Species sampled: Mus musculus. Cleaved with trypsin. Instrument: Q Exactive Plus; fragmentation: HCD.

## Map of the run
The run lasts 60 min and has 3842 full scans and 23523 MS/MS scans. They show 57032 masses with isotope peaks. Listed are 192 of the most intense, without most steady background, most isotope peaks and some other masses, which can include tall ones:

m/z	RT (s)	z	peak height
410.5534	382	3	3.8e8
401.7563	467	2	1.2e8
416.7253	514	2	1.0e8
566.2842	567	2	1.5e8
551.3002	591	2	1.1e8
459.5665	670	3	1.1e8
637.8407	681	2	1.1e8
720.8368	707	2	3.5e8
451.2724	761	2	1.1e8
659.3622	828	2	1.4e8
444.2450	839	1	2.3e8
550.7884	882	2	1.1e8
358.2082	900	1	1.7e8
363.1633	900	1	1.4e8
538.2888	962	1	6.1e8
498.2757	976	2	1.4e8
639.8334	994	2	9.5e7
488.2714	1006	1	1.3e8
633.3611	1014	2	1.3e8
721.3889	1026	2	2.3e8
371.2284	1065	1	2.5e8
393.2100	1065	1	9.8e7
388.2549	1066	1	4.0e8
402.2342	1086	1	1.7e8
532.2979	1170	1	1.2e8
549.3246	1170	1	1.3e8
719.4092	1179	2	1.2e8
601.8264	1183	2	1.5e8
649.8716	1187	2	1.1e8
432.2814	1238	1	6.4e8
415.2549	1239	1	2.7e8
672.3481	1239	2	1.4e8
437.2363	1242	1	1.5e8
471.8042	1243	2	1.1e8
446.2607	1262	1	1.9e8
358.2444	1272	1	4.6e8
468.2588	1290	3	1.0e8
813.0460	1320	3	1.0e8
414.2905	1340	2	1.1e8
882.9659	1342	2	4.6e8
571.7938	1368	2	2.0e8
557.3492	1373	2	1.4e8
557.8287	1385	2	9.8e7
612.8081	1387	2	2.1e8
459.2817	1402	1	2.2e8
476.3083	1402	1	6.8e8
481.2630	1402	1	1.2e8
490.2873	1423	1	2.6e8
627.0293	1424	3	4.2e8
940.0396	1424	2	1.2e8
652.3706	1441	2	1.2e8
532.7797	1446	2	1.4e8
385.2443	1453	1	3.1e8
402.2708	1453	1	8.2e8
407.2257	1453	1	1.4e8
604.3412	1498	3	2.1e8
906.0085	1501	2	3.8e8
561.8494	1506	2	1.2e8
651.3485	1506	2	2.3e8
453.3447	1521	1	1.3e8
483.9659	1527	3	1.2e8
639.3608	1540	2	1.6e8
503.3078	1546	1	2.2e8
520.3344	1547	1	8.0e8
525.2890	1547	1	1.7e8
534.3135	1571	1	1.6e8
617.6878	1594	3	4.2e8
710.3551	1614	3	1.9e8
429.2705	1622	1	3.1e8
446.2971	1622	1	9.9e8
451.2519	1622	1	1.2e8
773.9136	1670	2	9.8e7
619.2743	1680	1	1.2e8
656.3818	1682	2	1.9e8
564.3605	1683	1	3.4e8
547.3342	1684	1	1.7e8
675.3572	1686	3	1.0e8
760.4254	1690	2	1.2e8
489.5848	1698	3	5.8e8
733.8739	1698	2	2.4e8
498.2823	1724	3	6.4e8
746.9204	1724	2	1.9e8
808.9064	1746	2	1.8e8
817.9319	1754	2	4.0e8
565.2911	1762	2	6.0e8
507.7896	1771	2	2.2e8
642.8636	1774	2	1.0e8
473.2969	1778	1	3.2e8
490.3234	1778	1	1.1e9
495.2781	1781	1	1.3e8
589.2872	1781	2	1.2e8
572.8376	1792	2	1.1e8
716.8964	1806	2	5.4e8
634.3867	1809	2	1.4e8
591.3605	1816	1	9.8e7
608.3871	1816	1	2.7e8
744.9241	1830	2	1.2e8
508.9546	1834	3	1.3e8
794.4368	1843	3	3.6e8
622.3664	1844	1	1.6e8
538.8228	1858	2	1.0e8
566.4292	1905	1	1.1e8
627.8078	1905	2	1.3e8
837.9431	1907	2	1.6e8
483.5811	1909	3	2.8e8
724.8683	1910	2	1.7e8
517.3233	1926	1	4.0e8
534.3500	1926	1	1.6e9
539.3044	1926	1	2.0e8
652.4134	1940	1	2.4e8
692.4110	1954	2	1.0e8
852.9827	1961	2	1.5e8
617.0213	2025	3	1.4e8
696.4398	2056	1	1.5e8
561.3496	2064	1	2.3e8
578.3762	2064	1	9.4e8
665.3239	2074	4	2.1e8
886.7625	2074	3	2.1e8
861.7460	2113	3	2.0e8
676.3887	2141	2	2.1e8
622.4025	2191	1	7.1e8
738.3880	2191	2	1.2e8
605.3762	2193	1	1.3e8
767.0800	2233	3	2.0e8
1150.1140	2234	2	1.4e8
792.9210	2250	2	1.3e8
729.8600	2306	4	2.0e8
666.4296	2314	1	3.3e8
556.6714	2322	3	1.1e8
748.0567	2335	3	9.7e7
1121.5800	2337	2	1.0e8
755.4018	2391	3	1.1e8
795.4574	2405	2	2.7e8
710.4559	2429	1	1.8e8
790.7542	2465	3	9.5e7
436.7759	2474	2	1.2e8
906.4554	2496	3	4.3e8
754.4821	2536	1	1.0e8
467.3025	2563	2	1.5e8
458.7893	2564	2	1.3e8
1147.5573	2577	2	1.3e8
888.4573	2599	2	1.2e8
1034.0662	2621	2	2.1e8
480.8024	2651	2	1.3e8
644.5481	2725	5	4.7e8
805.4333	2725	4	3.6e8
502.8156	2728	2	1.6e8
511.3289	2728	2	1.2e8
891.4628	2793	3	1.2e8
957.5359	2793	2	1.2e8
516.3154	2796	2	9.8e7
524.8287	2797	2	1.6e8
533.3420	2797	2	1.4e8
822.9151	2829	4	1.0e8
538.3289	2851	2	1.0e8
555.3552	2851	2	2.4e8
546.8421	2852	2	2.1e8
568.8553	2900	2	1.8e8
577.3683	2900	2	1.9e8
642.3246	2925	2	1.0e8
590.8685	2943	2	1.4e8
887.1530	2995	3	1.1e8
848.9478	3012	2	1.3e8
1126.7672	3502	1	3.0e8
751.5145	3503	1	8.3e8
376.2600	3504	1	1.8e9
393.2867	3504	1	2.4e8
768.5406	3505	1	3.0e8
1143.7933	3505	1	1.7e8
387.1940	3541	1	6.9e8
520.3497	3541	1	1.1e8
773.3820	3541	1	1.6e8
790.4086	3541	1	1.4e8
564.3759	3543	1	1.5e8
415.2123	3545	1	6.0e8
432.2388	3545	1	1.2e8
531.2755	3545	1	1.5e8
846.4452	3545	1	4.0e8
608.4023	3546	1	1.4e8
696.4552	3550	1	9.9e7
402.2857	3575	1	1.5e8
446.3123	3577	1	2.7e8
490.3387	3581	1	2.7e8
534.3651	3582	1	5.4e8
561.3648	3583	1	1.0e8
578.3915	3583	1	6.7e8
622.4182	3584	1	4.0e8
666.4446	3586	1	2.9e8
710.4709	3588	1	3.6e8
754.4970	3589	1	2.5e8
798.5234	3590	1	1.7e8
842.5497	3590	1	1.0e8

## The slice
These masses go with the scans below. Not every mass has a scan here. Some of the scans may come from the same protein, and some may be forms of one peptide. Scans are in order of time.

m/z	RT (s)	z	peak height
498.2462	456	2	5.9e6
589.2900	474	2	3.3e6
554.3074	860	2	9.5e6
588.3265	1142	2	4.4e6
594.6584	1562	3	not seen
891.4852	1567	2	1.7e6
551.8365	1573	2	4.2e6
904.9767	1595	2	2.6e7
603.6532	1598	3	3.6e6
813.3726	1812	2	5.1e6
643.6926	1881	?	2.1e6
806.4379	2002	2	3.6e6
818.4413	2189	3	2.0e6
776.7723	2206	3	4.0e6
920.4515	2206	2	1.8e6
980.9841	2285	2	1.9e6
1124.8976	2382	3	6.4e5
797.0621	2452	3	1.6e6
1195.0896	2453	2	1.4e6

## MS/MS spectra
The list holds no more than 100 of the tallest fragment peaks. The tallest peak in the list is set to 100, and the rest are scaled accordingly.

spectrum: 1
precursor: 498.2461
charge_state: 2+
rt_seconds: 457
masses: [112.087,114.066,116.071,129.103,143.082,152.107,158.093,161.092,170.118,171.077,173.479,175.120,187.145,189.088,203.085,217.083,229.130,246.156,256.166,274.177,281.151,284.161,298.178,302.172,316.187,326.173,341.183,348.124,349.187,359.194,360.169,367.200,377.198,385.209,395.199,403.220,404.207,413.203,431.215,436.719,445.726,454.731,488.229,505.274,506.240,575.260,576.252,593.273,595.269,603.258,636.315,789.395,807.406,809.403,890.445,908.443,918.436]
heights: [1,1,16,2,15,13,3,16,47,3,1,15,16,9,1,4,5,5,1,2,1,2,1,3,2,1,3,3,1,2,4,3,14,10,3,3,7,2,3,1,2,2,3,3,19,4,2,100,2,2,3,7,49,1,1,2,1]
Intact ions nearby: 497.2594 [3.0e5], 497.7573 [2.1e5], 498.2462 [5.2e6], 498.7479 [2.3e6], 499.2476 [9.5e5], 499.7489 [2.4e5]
Sequence: STK(+86.04)SEMAR [fairly high, 90%]
Protein: Neurofilament light polypeptide (Nefl, P08551)
Explained peaks: 593.273 y5+, 807.406 y6+, 506.240 y4+, 161.092 a2+, 175.120 y1+, 377.198 y3+, 385.209 b3-H2O+, 189.088 b2+, 404.207 y6++, 789.395 y6-H2O+, 246.156 y2+, 229.130 y2-NH3+, 360.169 y3-NH3+, 575.260 y5-H2O+, 217.083 int SE, 395.199 y6-H2O++, 431.215 int K(+86.04)SE, 403.220 b3+, 302.172 int K(+86.04)S, 348.124 int SEM, 158.093 y1-NH3+, 488.229 y4-H2O+, 171.077 b2-H2O+, 576.252 y5-NH3+, 413.203 int K(+86.04)SE-H2O, 316.187 int TK(+86.04), 445.726 y7-H2O++, 274.177 int K(+86.04)S-CO, 284.161 int K(+86.04)S-H2O, 454.731 y7++, 298.178 int TK(+86.04)-H2O, 112.087 imm. R-NH3, 203.085 int MA, 890.445 y7-H2O+

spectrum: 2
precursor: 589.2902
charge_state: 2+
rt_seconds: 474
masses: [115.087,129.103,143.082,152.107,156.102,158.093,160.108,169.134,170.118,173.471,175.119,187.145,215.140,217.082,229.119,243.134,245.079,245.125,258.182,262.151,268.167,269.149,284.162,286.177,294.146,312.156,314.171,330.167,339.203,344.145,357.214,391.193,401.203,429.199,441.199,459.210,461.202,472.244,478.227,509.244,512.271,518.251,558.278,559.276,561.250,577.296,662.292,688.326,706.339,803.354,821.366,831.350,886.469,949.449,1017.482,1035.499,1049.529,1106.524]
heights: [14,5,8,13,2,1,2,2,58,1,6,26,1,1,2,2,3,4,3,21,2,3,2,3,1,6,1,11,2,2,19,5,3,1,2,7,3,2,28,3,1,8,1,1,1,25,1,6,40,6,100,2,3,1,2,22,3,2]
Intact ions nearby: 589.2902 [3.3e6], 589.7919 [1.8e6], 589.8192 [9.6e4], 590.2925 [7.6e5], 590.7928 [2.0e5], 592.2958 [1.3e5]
Sequence: AAK(+86.04)DEVSESR [fairly high, 90%]
Protein: Neurofilament light polypeptide (Nefl, P08551)
Explained peaks: 821.366 y7+, 706.339 y6+, 478.227 y4+, 577.296 y5+, 1035.499 y8+, 262.151 y2+, 357.214 b3+, 115.087 a2+, 330.167 int K(+86.04)D, 143.082 b2+, 518.251 y8++, 459.210 int K(+86.04)DE, 803.354 y7-H2O+, 688.326 y6-H2O+, 175.119 y1+, 391.193 y3+, 245.125 y2-NH3+, 286.177 int AK(+86.04), 509.244 y8-H2O++, 401.203 int AK(+86.04)D, 258.182 int AK(+86.04)-CO, 245.079 int DE, 461.202 y4-NH3+, 339.203 b3-H2O+, 344.145 int DEV, 1017.482 y8-H2O+, 229.119 int EV, 472.244 b4+, 441.199 int K(+86.04)DE-H2O, 158.093 y1-NH3+, 558.278 int K(+86.04)DEV, 217.082 int SE

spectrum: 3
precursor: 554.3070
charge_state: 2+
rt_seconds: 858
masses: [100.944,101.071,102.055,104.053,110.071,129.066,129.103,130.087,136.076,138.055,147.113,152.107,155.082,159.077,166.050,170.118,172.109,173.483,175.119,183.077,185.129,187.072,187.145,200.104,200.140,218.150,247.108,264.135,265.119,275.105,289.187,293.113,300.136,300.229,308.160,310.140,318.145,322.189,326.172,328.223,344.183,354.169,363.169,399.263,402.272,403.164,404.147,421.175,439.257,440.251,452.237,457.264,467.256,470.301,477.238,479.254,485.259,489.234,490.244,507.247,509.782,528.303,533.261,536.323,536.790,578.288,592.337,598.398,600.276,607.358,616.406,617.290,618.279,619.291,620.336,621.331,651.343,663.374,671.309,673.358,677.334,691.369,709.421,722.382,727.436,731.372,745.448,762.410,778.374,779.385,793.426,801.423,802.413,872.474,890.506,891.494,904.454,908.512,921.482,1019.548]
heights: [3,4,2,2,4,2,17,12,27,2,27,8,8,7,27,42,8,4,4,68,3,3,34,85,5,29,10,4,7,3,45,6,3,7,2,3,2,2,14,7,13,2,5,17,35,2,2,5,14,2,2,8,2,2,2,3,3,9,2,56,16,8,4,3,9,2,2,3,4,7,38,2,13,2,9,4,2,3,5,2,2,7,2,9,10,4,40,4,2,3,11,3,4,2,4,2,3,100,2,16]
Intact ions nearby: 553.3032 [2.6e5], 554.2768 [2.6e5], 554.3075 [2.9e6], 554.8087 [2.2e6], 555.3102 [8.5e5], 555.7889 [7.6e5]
Sequence: AQYEK(+86.04)LAAK [fairly high, 90%]
Protein: Neurofilament light polypeptide (Nefl, P08551)
Explained peaks: 908.512 y7+, 200.104 b2+, 183.077 b2-NH3+, 507.247 int YEK(+86.04), 289.187 y3+, 745.448 y6+, 616.406 y5+, 402.272 y4+, 218.150 y2+, 147.113 y1+, 136.076 imm. Y, 129.103 y1-H2O+, 399.263 int K(+86.04)LA, 1019.548 y8-NH3+, 509.782 y8-H2O++, 326.172 int EK(+86.04)-H2O, 439.257 int EK(+86.04)L-H2O, 344.183 int EK(+86.04), 130.087 y1-NH3+, 727.436 y6-H2O+, 489.234 int YEK(+86.04)-H2O, 457.264 int EK(+86.04)L, 172.109 a2+, 528.303 int EK(+86.04)LA, 300.229 int K(+86.04)L-CO, 265.119 int YE-CO, 328.223 int K(+86.04)L, 293.113 int YE, 421.175 int QYE, 200.140 y2-H2O+, 363.169 b3+, 101.071 imm. Q, 890.506 y7-H2O+, 185.129 int LA, 275.105 int YE-H2O, 801.423 b6-H2O+, 470.301 int K(+86.04)LAA, 102.055 imm. E, 403.164 int QYE-H2O

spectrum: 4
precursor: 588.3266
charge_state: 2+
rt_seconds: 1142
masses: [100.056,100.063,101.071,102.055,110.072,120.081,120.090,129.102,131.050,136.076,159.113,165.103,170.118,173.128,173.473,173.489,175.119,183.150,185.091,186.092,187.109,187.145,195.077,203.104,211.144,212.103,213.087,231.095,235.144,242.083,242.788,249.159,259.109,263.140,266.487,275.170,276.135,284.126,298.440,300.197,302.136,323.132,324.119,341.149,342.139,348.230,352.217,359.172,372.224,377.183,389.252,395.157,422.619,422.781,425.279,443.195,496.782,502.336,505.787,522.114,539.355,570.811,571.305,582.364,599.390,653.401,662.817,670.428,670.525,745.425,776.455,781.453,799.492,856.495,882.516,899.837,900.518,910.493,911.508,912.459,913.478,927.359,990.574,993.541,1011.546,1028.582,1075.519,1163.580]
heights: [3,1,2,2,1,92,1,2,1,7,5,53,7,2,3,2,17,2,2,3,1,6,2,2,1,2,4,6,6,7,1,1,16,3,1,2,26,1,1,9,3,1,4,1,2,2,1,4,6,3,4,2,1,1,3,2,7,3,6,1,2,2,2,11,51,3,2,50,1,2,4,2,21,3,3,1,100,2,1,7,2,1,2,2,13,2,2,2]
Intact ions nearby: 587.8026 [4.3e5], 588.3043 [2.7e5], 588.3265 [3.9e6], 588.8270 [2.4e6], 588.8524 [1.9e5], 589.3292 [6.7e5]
Sequence: FQTEAPLK(+86.04)R [fairly high, 90%]
Protein: Calcium-transporting ATPase (Atp2b4, E9Q828)
Explained peaks: 900.518 y7+, 120.081 imm. F, 599.390 y4+, 670.428 y5+, 276.135 b2+, 175.119 y1+, 259.109 b2-NH3+, 1011.546 y8-NH3+, 582.364 y4-NH3+, 300.197 y4++, 372.224 y2-NH3+, 505.787 y8-H2O++, 359.172 b3-H2O+, 389.252 y2+, 653.401 y5-NH3+, 302.136 int TEA, 377.183 b3+, 425.279 int PLK(+86.04), 502.336 y3+, 102.055 imm. E, 1028.582 y8+, 781.453 y6-H2O+, 101.071 imm. Q, 183.150 int PL-CO, 284.126 int TEA-H2O, 211.144 int PL

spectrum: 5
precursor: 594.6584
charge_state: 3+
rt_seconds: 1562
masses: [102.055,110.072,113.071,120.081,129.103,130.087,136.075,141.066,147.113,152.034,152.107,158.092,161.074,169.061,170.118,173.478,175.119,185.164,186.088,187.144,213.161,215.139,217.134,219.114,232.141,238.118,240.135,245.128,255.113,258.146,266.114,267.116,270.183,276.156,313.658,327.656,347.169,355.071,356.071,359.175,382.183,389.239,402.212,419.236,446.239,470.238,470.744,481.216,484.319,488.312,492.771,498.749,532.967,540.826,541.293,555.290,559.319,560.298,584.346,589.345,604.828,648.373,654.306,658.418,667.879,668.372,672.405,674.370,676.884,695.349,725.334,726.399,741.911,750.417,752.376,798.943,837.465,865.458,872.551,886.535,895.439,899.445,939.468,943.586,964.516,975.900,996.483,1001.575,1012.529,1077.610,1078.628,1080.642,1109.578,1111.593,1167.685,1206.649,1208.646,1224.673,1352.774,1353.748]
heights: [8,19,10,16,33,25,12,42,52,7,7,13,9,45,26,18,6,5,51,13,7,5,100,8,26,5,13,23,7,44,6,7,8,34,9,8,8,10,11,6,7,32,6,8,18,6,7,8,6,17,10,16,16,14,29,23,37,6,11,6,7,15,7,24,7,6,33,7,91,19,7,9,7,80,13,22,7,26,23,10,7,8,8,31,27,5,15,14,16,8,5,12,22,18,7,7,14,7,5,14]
Sequence: ANPFGGASHAK(+86.04)GIVLEK [fairly high, 90%]
Protein: Small ribosomal subunit protein uS12 (Rps23, P62267)
Explained peaks: 217.134 int PF-CO, 676.884 y13++, 750.417 y14++, 147.113 y1+, 186.088 b2+, 169.061 b2-NH3+, 258.146 y2-H2O+, 276.156 y2+, 129.103 y1-H2O+, 389.239 y3+, 943.586 y8+, 130.087 y1-NH3+, 658.418 y6+, 245.128 int PF, 872.551 y7+, 798.943 y15++, 110.072 imm. H, 488.312 y4+, 532.967 y15+++, 120.081 imm. F, 648.373 y12++, 540.826 y9++, 158.092 a2+, 1080.642 y9+, 584.346 y10++, 102.055 imm. E, 270.183 int GIV, 741.911 y14-NH3++, 667.879 y13-H2O++, 213.161 int IV, 1167.685 y10+, 266.114 b3-NH3+, 359.175 int NPF, 668.372 y13-NH3++, 185.164 int IV-CO, 1352.774 y13+

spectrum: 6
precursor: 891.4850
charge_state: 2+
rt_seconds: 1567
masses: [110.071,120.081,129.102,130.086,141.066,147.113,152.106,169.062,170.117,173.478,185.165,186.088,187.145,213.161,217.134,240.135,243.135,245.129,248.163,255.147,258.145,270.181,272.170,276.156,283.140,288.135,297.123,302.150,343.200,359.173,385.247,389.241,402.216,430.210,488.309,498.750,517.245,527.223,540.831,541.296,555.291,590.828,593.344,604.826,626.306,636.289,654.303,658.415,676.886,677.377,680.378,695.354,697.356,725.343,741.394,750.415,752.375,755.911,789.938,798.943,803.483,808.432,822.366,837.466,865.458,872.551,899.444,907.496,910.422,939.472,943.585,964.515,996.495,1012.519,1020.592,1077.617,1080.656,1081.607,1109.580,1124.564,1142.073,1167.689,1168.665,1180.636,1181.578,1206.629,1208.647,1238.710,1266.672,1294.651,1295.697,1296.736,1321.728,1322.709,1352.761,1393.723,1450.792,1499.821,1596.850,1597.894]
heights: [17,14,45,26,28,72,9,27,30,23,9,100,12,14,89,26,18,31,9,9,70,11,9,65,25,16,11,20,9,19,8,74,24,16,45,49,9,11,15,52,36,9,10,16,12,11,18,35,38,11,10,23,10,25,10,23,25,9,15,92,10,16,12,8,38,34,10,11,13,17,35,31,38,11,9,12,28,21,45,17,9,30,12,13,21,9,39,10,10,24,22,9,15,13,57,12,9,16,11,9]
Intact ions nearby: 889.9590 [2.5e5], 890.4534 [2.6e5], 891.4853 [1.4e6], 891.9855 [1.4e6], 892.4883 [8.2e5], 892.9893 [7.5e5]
The same neutral mass as scan 5, in a different charge state and at about the same time. Shared peaks include scan 5's y8+, y9+, y9++, y10+, y13+, y13++, y14++ and y15++.
Sequence: ANPFGGASHAK(+86.04)GIVLEK [fairly high, 90%]
Protein: Small ribosomal subunit protein uS12 (Rps23, P62267)
Explained peaks: 186.088 b2+, 798.943 y15++, 217.134 int PF-CO, 389.241 y3+, 147.113 y1+, 258.145 y2-H2O+, 276.156 y2+, 1352.761 y13+, 488.309 y4+, 129.102 y1-H2O+, 676.886 y13++, 658.415 y6+, 943.585 y8+, 872.551 y7+, 245.129 int PF, 1167.689 y10+, 1080.656 y9+, 169.062 b2-NH3+, 130.086 y1-NH3+, 283.140 b3+, 1294.651 b13+, 402.216 a4+, 750.415 y14++, 1181.578 b12+, 302.150 int PFG, 359.173 int NPF, 243.135 int LE, 1124.564 b11+, 110.071 imm. H, 430.210 b4+, 1499.821 y14+, 789.938 y15-H2O++, 540.831 y9++, 213.161 int IV, 120.081 imm. F, 910.422 b10+, 1393.723 b14+, 822.366 b9-NH3+, 270.181 int GIV, 1596.850 y15+, 527.223 b6-NH3+, 1238.710 y11+, 697.356 b14++, 1266.672 a13+, 255.147 a3+, 343.200 int AK(+86.04)G, 185.165 int IV-CO, 517.245 int PFGGAS, 385.247 int K(+86.04)GI

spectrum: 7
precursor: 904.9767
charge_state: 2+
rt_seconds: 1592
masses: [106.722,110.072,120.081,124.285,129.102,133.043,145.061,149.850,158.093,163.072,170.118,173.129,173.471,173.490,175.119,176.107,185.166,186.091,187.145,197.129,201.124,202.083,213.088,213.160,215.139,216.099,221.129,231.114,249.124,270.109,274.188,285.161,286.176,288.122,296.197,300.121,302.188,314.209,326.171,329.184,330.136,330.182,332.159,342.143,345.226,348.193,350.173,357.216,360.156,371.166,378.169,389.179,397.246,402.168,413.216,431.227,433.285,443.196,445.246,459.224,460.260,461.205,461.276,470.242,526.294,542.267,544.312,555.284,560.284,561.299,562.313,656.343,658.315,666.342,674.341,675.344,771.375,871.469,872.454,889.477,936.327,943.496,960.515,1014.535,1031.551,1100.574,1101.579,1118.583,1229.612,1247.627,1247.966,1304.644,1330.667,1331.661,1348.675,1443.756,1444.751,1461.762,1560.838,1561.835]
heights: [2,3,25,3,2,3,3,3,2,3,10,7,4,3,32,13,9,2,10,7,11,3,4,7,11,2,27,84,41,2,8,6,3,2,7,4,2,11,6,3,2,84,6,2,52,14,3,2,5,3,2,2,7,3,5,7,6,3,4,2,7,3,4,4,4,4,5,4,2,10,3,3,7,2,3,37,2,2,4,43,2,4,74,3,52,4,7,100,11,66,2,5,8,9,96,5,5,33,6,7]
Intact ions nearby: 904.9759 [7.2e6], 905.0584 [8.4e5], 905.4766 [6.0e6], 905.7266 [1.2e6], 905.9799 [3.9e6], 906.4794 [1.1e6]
Sequence: FTVLTESAAK(+86.04)NTDAVR [fairly high, 90%]
Protein: Neurofilament light polypeptide (Nefl, P08551)
Explained peaks: 1118.583 y10+, 1348.675 y12+, 330.182 b3-H2O+, 231.114 b2-H2O+, 960.515 y8+, 1247.627 y11+, 345.226 y3+, 1031.551 y9+, 889.477 y7+, 249.124 b2+, 675.344 y6+, 1461.762 y13+, 175.119 y1+, 221.129 a2+, 120.081 imm. F, 348.193 b3+, 201.124 int TV, 1229.612 y11-H2O+, 314.209 int TVL, 215.139 int LT, 187.145 int LT-CO, 561.299 y5+, 185.166 int VL-CO, 1331.661 y12-H2O+ isotope, 274.188 y2+, 1330.667 y12-H2O+, 296.197 int TVL-H2O, 213.160 int VL, 197.129 int LT-H2O, 173.129 int TV-CO, 658.315 y6-NH3+, 1561.835 y14+ isotope, 1560.838 y14+, 433.285 a4+, 1444.751 y13-H2O+ isotope, 1443.756 y13-H2O+, 544.312 b5-H2O+, 1100.574 y10-H2O+, 461.276 b4+, 872.454 y7-NH3+, 329.184 int K(+86.04)N, 286.176 int AK(+86.04), 871.469 y7-H2O+, 666.342 b12-H2O++, 288.122 int ESA, 158.093 y1-NH3+, 216.099 int NT, 270.109 int ESA-H2O, 357.216 int AAK(+86.04)

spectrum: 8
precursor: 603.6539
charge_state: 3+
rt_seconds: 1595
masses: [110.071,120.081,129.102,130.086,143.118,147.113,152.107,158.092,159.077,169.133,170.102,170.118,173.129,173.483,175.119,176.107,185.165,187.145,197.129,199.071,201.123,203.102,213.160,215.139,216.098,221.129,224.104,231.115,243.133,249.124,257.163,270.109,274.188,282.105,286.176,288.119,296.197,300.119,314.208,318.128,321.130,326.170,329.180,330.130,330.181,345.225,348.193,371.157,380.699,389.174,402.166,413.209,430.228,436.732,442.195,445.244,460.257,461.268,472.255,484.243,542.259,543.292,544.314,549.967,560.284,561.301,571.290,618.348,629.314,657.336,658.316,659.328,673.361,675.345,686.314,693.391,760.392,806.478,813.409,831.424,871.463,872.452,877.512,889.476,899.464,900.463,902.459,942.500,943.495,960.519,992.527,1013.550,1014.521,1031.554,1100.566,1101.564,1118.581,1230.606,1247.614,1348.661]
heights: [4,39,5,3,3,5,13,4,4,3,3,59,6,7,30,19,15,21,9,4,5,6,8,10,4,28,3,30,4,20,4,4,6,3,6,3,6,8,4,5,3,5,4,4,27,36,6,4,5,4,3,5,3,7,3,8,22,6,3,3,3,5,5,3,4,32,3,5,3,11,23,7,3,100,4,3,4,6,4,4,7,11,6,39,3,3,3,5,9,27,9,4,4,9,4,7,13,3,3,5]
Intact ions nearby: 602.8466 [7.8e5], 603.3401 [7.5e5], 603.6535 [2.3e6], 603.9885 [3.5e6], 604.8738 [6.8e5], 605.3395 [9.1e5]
The same neutral mass as scan 7, at another charge and at about the same time. Recurring here: scan 7's y5+, y6+, y7+, y8+, y9+, y10+, y11+ and y12+.
Sequence: FTVLTESAAK(+86.04)NTDAVR [fairly high, 90%]
Protein: Neurofilament light polypeptide (Nefl, P08551)
Explained peaks: 675.345 y6+, 889.476 y7+, 120.081 imm. F, 345.225 y3+, 561.301 y5+, 175.119 y1+, 231.115 b2-H2O+, 221.129 a2+, 330.181 b3-H2O+, 960.519 y8+, 658.316 y6-NH3+, 460.257 y4+, 187.145 int LT-CO, 249.124 b2+, 185.165 int VL-CO, 1118.581 y10+, 657.336 y6-H2O+, 872.452 y7-NH3+, 215.139 int LT, 1031.554 y9+, 943.495 y8-NH3+, 197.129 int LT-H2O, 213.160 int VL, 445.244 y7++, 300.119 int TES-H2O, 436.732 y7-NH3++, 871.463 y7-H2O+, 1101.564 y10-NH3+, 274.188 y2+, 348.193 b3+, 286.176 int AK(+86.04), 173.129 int TV-CO, 296.197 int TVL-H2O, 1348.661 y12+, 942.500 y8-H2O+, 544.314 b5-H2O+, 318.128 int TES, 201.123 int TV, 543.292 y5-H2O+, 158.092 y1-NH3+, 1100.566 y10-H2O+, 314.208 int TVL, 216.098 int NT, 270.109 int ESA-H2O, 159.077 int SA, 329.180 int K(+86.04)N, 1014.521 y9-NH3+, 1013.550 y9-H2O+, 257.163 y2-NH3+, 760.392 b7-H2O+, 430.228 int K(+86.04)NT, 402.166 int NTDA, 1247.614 y11+, 1230.606 y11-NH3+, 673.361 b6-H2O+, 288.119 int ESA, 902.459 b9-H2O+

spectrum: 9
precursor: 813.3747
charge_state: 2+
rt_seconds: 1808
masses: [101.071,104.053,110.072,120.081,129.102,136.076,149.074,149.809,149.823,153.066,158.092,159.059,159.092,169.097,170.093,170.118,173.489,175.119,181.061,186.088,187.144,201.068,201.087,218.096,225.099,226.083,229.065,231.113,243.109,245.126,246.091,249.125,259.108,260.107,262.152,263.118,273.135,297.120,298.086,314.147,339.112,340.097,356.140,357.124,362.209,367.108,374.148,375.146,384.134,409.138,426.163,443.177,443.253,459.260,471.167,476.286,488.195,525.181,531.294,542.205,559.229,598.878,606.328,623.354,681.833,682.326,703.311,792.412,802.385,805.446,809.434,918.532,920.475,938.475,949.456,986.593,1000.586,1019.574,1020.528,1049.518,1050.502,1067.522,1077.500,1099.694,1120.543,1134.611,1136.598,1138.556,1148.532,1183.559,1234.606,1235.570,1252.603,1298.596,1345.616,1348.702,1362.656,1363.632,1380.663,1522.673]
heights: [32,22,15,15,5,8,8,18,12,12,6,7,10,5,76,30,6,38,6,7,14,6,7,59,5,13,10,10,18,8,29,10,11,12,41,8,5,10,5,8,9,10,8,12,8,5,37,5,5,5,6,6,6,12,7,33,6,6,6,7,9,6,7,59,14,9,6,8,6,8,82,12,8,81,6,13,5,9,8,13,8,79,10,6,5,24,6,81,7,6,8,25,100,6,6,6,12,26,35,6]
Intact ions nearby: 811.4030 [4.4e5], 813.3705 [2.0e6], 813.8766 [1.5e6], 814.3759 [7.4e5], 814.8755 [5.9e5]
Sequence: NMQNAEEWFK(+86.04)SR [fairly high, 90%]
Protein: Neurofilament light polypeptide (Nefl, P08551)
Explained peaks: 1252.603 y9+, 809.434 y5+, 938.475 y6+, 1138.556 y8+, 1067.522 y7+, 623.354 y4+, 218.096 a2+, 262.152 y2+, 175.119 y1+, 374.148 b3+, 1380.663 y10+, 476.286 y3+, 101.071 imm. Q, 246.091 b2+, 1363.632 y10-NH3+, 1235.570 y9-NH3+, 104.053 imm. M, 243.109 int QN, 120.081 imm. F, 681.833 y10-H2O++, 1049.518 y7-H2O+, 357.124 b3-NH3+, 260.107 int MQ, 459.260 y3-NH3+, 1362.656 y10-H2O+, 229.065 b2-NH3+, 159.092 imm. W, 682.326 y10-NH3++, 559.229 b5+, 792.412 y5-NH3+, 920.475 y6-H2O+, 362.209 int FK(+86.04), 314.147 int QNA, 245.126 y2-NH3+, 1050.502 y7-NH3+, 356.140 b3-H2O+, 1234.606 y9-H2O+, 471.167 b4-NH3+, 542.205 b5-NH3+, 186.088 int NA, 606.328 y4-NH3+, 201.087 int AE, 158.092 y1-NH3+, 488.195 b4+, 1120.543 y8-H2O+

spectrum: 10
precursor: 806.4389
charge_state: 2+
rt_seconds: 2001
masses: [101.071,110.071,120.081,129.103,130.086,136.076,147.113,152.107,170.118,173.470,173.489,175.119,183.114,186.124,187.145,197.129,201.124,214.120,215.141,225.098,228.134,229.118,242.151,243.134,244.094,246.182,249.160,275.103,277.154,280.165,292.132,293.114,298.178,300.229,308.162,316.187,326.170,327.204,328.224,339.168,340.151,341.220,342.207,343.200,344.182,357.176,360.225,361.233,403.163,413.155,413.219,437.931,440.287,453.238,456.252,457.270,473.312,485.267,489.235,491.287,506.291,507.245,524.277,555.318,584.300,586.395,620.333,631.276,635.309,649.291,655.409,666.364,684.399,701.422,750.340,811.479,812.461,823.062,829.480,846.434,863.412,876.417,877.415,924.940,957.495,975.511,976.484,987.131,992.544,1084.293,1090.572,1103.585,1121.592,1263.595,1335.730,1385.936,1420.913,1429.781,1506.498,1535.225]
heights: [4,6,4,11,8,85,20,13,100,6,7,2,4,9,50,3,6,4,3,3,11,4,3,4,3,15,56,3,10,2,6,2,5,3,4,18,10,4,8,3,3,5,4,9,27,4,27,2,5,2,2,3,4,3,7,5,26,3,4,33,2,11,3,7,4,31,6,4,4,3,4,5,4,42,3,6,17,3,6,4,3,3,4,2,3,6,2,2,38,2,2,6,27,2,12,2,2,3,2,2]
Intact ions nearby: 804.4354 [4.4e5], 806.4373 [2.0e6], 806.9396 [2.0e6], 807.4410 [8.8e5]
Sequence: YLK(+86.04)EYQDLLNVK [fairly high, 90%]
Protein: Neurofilament light polypeptide (Nefl, P08551)
Explained peaks: 136.076 imm. Y, 249.160 a2+, 701.422 y6+, 992.544 y8+, 491.287 b3+, 586.395 y5+, 1121.592 y9+, 360.225 y3+, 344.182 int K(+86.04)E, 473.312 y4+, 147.113 y1+, 316.187 int K(+86.04)E-CO, 812.461 y7-NH3+, 246.182 y2+, 1335.730 y10+, 228.134 int LN, 129.103 y1-H2O+, 507.245 int K(+86.04)EY, 326.170 int K(+86.04)E-H2O, 277.154 b2+, 343.200 y3-NH3+, 186.124 int NV-CO, 130.086 y1-NH3+, 328.224 int LK(+86.04), 292.132 int YQ, 1103.585 y9-H2O+, 829.480 y7+, 620.333 b4+, 975.511 y8-NH3+, 201.124 int DL-CO, 341.220 int LLN, 457.270 int LK(+86.04)E, 214.120 int NV, 229.118 int DL, 327.204 int LNV, 357.176 int QDL, 684.399 y6-NH3+, 489.235 int K(+86.04)EY-H2O, 440.287 int LLNV, 101.071 imm. Q, 342.207 y6-H2O++, 635.309 int K(+86.04)EYQ, 244.094 int QD, 300.229 int LK(+86.04)-CO, 275.103 int EY-H2O, 293.114 int EY

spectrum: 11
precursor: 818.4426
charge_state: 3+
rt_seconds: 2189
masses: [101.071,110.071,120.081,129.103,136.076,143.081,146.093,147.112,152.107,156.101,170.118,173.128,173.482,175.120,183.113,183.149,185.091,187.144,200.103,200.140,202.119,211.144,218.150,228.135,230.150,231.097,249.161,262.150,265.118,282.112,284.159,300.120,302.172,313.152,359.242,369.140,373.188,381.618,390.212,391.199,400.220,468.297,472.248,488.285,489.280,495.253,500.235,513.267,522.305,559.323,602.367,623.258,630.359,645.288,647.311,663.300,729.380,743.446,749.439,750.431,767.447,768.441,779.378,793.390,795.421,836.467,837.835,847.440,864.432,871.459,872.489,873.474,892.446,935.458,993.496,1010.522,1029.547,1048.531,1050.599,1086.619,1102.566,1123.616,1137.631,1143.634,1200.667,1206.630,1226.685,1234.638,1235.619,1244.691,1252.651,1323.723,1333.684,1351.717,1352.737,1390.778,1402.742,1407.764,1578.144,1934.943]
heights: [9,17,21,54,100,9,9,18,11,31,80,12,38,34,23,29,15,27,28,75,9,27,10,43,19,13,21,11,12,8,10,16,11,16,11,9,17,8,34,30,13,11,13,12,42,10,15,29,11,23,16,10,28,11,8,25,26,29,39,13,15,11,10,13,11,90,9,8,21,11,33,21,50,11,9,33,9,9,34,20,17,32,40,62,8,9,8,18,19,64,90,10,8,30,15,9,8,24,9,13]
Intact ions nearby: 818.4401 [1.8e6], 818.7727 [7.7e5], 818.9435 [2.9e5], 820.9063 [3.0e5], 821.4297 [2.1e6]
Sequence: TKPDSSIYPLVDSK(+86.04)SFLVQSR [fairly high, 90%]
Protein: Serine/arginine repetitive matrix protein 2 (Srrm2, Q8BTI8)
Explained peaks: 136.076 imm. Y, 1252.651 y10+, 836.467 y7+, 892.446 b8+, 489.280 y4+, 1137.631 y9+, 749.439 y6+, 390.212 y3+, 1050.599 y8+, 175.120 y1+, 1351.717 y11+, 729.380 b7+, 663.300 int PDSSIY, 120.081 imm. F, 230.150 b2+, 1234.638 y10-H2O+, 373.188 y3-NH3+, 300.120 int PDS, 602.367 y5+, 500.235 int PDSSI, 488.285 int FLVQ, 262.150 y2+, 495.253 b9++, 101.071 imm. Q, 282.112 int PDS-H2O

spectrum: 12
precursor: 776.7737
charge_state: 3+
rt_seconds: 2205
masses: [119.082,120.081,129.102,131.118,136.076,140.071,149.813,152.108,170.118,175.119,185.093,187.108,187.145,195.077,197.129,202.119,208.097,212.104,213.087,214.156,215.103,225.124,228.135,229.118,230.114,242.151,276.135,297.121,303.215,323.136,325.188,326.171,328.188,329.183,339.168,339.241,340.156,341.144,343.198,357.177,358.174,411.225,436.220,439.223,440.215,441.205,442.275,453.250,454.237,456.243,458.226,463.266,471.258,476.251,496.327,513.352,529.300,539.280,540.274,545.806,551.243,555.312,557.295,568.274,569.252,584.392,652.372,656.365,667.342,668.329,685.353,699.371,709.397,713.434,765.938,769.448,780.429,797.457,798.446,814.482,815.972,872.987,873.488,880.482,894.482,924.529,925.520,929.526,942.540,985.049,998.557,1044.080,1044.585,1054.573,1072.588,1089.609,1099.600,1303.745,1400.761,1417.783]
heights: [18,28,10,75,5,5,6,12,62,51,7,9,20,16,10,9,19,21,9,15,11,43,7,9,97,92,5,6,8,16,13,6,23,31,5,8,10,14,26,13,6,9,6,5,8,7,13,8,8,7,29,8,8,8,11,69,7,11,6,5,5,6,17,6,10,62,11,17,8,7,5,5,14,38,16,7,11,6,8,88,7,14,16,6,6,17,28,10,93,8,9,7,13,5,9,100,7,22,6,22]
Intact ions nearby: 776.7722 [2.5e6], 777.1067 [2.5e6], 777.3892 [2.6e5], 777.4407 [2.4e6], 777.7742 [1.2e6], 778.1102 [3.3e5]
Sequence: IQTQIDVINK(+86.04)FQTEAPLKR [fairly high, 90%]
Protein: Calcium-transporting ATPase (Atp2b4, E9Q828)
Explained peaks: 1089.609 y9+, 230.114 int QT, 942.540 y8+, 242.151 b2+, 814.482 y7+, 513.352 y4+, 584.392 y5+, 175.119 y1+, 225.124 b2-NH3+, 713.434 y6+, 329.183 int NK(+86.04), 458.226 int TQID, 925.520 y8-NH3+, 120.081 imm. F, 343.198 b3+, 328.188 int IDV, 1303.745 y10+, 1417.783 y11+, 212.104 int QT-H2O, 924.529 y8-H2O+, 873.488 y14++ isotope, 765.938 y12++, 214.156 a2+, 709.397 y11++, 872.987 y14++, 1044.585 y17++ isotope, 325.188 b3-H2O+, 357.177 int QID, 215.103 int DV, 652.372 y10++, 496.327 y4-NH3+, 780.429 b7-H2O+, 929.526 y15++, 187.108 int DV-CO, 229.118 int ID, 202.119 int QT-CO, 1072.588 y9-NH3+, 411.225 int EAPL, 303.215 y2+, 453.250 b4-H2O+, 471.258 b4+, 339.241 int PLK, 476.251 int NK(+86.04)F, 798.446 b7+, 985.049 y16-NH3++, 463.266 y8-NH3++, 1044.080 y17++, 1099.600 y18-NH3++, 228.135 int IN, 1400.761 y11-NH3+, 358.174 int QTQ, 326.171 b3-NH3+, 797.457 y7-NH3+, 699.371 b6+, 276.135 int FQ

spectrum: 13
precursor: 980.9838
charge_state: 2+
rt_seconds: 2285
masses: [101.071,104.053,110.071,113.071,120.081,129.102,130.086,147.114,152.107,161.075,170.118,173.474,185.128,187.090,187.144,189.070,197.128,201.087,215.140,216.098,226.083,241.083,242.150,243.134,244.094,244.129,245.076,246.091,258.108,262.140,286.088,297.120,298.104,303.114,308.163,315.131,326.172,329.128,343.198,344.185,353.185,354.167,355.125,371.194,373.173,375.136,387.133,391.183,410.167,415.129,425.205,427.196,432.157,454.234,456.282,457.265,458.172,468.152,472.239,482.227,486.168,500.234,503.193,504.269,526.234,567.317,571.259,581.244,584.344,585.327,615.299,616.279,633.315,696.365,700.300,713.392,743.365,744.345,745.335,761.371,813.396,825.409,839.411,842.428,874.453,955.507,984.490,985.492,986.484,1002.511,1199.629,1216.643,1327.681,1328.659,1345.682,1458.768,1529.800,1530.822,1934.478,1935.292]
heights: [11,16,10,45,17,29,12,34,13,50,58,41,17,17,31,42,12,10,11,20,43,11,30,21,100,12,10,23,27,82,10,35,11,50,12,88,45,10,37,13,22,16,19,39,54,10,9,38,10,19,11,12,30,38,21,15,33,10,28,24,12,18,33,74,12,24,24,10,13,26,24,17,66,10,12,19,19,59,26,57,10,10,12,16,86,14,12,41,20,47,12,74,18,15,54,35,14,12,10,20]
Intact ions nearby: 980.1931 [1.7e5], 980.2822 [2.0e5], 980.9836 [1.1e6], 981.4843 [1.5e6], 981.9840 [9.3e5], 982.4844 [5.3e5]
Sequence: GMNEALEK(+86.04)QLQELEDK [fairly high, 90%]
Protein: Neurofilament light polypeptide (Nefl, P08551)
Explained peaks: 244.094 int NE, 315.131 int NEA, 874.453 y7+, 262.140 y2+, 1216.643 y9+, 504.269 y4+, 633.315 y5+, 744.345 y6-NH3+, 761.371 y6+, 1345.682 y10+, 373.173 y3-H2O+, 161.075 a2+, 303.114 b3+, 1002.511 y8+, 326.172 int EK(+86.04)-H2O, 226.083 int NE-H2O, 189.070 b2+, 985.492 y8-NH3+, 371.194 int LQE, 391.183 y3+, 454.234 int EK(+86.04)Q-H2O, 343.198 int K(+86.04)Q, 297.120 int NEA-H2O, 1458.768 y11+, 147.114 y1+, 503.193 b5+, 432.157 b4+, 242.150 int QL, 129.102 y1-H2O+, 472.239 int EK(+86.04)Q, 258.108 int QE, 585.327 int LEK(+86.04)Q, 615.299 y5-H2O+, 246.091 int MN, 353.185 int LQE-H2O, 243.134 int LE, 456.282 int K(+86.04)QL, 216.098 int NE-CO, 415.129 b4-NH3+, 743.365 y6-H2O+, 500.234 int QELE, 1327.681 y10-H2O+, 185.128 int AL, 616.279 b6+, 104.053 imm. M, 457.265 int LEK(+86.04), 1328.659 b11+, 1529.800 y12+, 344.185 int EK(+86.04), 584.344 int K(+86.04)QLQ, 486.168 b5-NH3+, 984.490 y8-H2O+, 1199.629 y9-NH3+, 244.129 y2-H2O+, 130.086 y1-NH3+, 101.071 imm. Q, 215.140 int LE-CO, 245.076 int ED, 286.088 b3-NH3+, 201.087 int EA, 375.136 int MNE

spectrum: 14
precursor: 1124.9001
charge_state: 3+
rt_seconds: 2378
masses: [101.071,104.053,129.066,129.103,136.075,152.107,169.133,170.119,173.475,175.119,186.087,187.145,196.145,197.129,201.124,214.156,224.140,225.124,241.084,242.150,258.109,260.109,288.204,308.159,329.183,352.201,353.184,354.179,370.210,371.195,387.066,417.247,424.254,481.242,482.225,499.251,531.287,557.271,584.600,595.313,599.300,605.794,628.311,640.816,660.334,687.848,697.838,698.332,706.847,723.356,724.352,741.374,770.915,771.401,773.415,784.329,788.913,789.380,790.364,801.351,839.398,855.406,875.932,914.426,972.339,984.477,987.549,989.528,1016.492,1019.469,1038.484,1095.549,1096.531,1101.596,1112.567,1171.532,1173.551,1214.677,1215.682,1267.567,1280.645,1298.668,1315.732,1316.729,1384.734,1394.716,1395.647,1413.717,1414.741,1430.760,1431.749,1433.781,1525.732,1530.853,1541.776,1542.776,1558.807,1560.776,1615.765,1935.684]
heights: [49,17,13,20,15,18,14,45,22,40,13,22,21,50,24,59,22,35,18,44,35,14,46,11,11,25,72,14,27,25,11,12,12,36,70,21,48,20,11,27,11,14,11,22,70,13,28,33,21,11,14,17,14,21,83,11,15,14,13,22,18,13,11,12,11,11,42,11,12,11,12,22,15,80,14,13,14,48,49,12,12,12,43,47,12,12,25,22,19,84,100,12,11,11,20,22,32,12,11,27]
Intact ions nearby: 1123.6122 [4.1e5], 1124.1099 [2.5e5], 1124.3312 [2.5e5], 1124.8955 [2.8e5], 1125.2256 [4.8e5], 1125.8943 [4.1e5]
Sequence: QLQELEDKQNADISAMQDTINK(+86.04)LENELR [fairly high, 90%]
Protein: Neurofilament light polypeptide (Nefl, P08551)
Explained peaks: 1430.760 y11+, 773.415 y6+, 1101.596 y8+, 353.184 b3-NH3+, 482.225 b4-NH3+, 660.334 y5+, 214.156 a2+, 1215.682 y9+ isotope, 101.071 a1+, 531.287 y4+, 1214.677 y9+, 1316.729 y10+ isotope, 288.204 y2+, 242.150 b2+, 1315.732 y10+, 987.549 y7+, 175.119 y1+, 481.242 b4-H2O+, 225.124 b2-NH3+, 258.109 int QE, 698.332 b12-NH3++, 1558.807 y12+, 697.838 b12-H2O++, 370.210 b3+, 595.313 b5-NH3+, 352.201 b3-H2O+, 371.195 int LQE, 1395.647 b12-NH3+, 201.124 int IS, 224.140 b2-H2O+, 640.816 b11-NH3++, 1413.717 y11-NH3+, 1095.549 b9-NH3+, 1542.776 y12-NH3+ isotope, 499.251 b4+, 771.401 y12-NH3++, 706.847 b12++, 1541.776 y12-NH3+, 104.053 imm. M, 741.374 b6+, 260.109 int MQ, 770.915 y12-H2O++, 724.352 b6-NH3+, 1112.567 b9+, 186.087 int NA, 417.247 y3+, 329.183 int NK(+86.04), 1525.732 b13+, 723.356 b6-H2O+

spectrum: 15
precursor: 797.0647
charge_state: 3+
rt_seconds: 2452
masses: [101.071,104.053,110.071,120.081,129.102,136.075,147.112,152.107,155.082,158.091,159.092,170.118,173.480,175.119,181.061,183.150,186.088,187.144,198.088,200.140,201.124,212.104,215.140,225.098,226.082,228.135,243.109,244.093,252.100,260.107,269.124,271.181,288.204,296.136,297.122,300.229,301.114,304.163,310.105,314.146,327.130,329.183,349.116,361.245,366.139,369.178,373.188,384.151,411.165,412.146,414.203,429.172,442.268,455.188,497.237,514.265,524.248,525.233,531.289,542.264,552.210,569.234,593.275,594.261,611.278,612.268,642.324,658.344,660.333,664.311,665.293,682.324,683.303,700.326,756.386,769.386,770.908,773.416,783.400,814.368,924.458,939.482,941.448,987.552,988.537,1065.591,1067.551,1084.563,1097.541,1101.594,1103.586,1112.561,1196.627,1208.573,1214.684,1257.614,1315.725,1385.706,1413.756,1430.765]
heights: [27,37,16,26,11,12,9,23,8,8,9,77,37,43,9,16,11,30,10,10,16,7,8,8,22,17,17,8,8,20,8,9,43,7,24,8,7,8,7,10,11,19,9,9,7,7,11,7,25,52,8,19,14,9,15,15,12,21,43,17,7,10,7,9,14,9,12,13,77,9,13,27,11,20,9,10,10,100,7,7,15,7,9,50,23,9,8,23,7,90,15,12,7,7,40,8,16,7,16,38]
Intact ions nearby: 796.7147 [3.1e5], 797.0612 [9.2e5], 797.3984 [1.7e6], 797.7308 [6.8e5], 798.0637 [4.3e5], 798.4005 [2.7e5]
Compared with scan 14, the neutral mass is about 983.51 Da lighter. Shared peaks include scan 14's y4+, y5+, y6+, y7+, y8+, y9+, y10+ and y11+.
Sequence: QNADISAMQDTINK(+86.04)LENELR [fairly high, 90%]
Protein: Neurofilament light polypeptide (Nefl, P08551)
Explained peaks: 773.416 y6+, 1101.594 y8+, 660.333 y5+, 412.146 b4-NH3+, 987.552 y7+, 288.204 y2+, 531.289 y4+, 175.119 y1+, 1214.684 y9+, 1430.765 y11+, 104.053 imm. M, 187.144 int TI-CO, 682.324 b7-H2O+, 101.071 a1+, 411.165 b4-H2O+, 297.122 b3-NH3+, 1084.563 y8-NH3+, 226.082 b2-NH3+, 525.233 b5-NH3+, 700.326 b7+, 260.107 int MQ, 429.172 b4+, 329.183 int NK(+86.04), 243.109 b2+, 542.264 b5+, 228.135 int IN, 201.124 int IS, 1315.725 y10+, 514.265 y4-NH3+, 924.458 y15++, 611.278 b6-H2O+, 442.268 int INK(+86.04), 642.324 y5-H2O+, 524.248 b5-H2O+, 186.088 int NA, 683.303 b7-NH3+, 314.146 b3+, 200.140 int IN-CO, 770.908 y12-H2O++, 612.268 b6-NH3+, 271.181 y2-NH3+, 756.386 y6-NH3+, 244.093 int QD, 215.140 int TI, 225.098 b2-H2O+, 158.091 y1-NH3+, 301.114 int NAD, 296.136 b3-H2O+

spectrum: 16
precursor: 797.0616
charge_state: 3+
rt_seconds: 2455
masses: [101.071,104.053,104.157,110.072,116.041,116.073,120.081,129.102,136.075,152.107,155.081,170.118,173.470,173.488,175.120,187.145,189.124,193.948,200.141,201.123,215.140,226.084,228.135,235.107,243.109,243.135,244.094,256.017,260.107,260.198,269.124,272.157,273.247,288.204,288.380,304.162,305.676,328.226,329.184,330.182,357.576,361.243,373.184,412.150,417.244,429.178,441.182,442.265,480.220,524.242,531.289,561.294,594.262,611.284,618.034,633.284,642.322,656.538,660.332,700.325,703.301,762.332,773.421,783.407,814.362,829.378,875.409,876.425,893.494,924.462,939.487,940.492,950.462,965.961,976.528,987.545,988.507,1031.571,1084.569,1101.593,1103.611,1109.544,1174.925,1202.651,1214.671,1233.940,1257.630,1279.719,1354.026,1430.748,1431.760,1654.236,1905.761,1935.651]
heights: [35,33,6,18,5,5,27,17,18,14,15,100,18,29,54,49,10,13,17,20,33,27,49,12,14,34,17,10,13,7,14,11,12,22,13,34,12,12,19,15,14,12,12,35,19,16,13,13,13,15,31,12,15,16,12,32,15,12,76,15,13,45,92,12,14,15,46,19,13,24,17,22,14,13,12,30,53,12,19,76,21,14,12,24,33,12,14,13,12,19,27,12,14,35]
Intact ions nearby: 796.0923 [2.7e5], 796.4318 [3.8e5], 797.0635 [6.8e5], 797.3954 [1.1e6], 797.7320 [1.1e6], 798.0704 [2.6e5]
The same precursor as scan 15 and at about the same time. Recurring here: scan 15's y4+, y5+, y6+, y7+, y8+, y9+, y11+ and y15++.
Sequence: QNADISAMQDTINK(+86.04)LENELR [fairly high, 90%]
Protein: Neurofilament light polypeptide (Nefl, P08551)
Explained peaks: 773.421 y6+, 660.332 y5+, 1101.593 y8+, 175.120 y1+, 101.071 a1+, 412.150 b4-NH3+, 1214.671 y9+, 104.053 imm. M, 531.289 y4+, 987.545 y7+, 1431.760 y11+ isotope, 226.084 b2-NH3+, 924.462 y15++, 288.204 y2+, 1430.748 y11+, 1084.569 y8-NH3+, 417.244 y3+, 329.184 int TIN, 429.178 b4+, 611.284 b6-H2O+, 642.322 y5-H2O+, 524.242 b5-H2O+, 700.325 b7+, 243.109 b2+, 442.265 int INK(+86.04)

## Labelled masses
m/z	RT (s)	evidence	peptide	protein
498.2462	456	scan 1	STK(+86.04)SEMAR	Nefl
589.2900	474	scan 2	AAK(+86.04)DEVSESR	Nefl
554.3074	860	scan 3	AQYEK(+86.04)LAAK	Nefl
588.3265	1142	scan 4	FQTEAPLK(+86.04)R	Atp2b4
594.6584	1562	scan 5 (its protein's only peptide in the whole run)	ANPFGGASHAK(+86.04)GIVLEK	Rps23 (rests on one peptide)
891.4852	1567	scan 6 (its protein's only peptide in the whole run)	ANPFGGASHAK(+86.04)GIVLEK	Rps23 (rests on one peptide)
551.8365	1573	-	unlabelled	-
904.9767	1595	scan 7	FTVLTESAAK(+86.04)NTDAVR	Nefl
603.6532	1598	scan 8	FTVLTESAAK(+86.04)NTDAVR	Nefl
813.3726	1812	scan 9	NMQNAEEWFK(+86.04)SR	Nefl
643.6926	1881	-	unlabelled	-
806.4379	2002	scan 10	YLK(+86.04)EYQDLLNVK	Nefl
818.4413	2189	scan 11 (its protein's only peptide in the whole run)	TKPDSSIYPLVDSK(+86.04)SFLVQSR	Srrm2 (rests on one peptide)
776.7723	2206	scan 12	IQTQIDVINK(+86.04)FQTEAPLKR	Atp2b4
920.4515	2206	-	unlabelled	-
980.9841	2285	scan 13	GMNEALEK(+86.04)QLQELEDK	Nefl
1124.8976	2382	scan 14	QLQELEDKQNADISAMQDTINK(+86.04)LENELR	Nefl
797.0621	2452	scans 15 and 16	QNADISAMQDTINK(+86.04)LENELR	Nefl
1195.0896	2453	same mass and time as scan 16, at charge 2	QNADISAMQDTINK(+86.04)LENELR	Nefl

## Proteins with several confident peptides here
- Scans 1, 2, 3, 7, 8, 9, 10, 13, 14, 15 and 16: 9 peptides of Neurofilament light polypeptide (Nefl, P08551). These scans cover residues 264-310 and 325-380 of its 543 residues.
- Scans 4 and 12: 2 peptides of Calcium-transporting ATPase (Atp2b4, E9Q828). These scans cover residues 1101-1119 of its 1172 residues.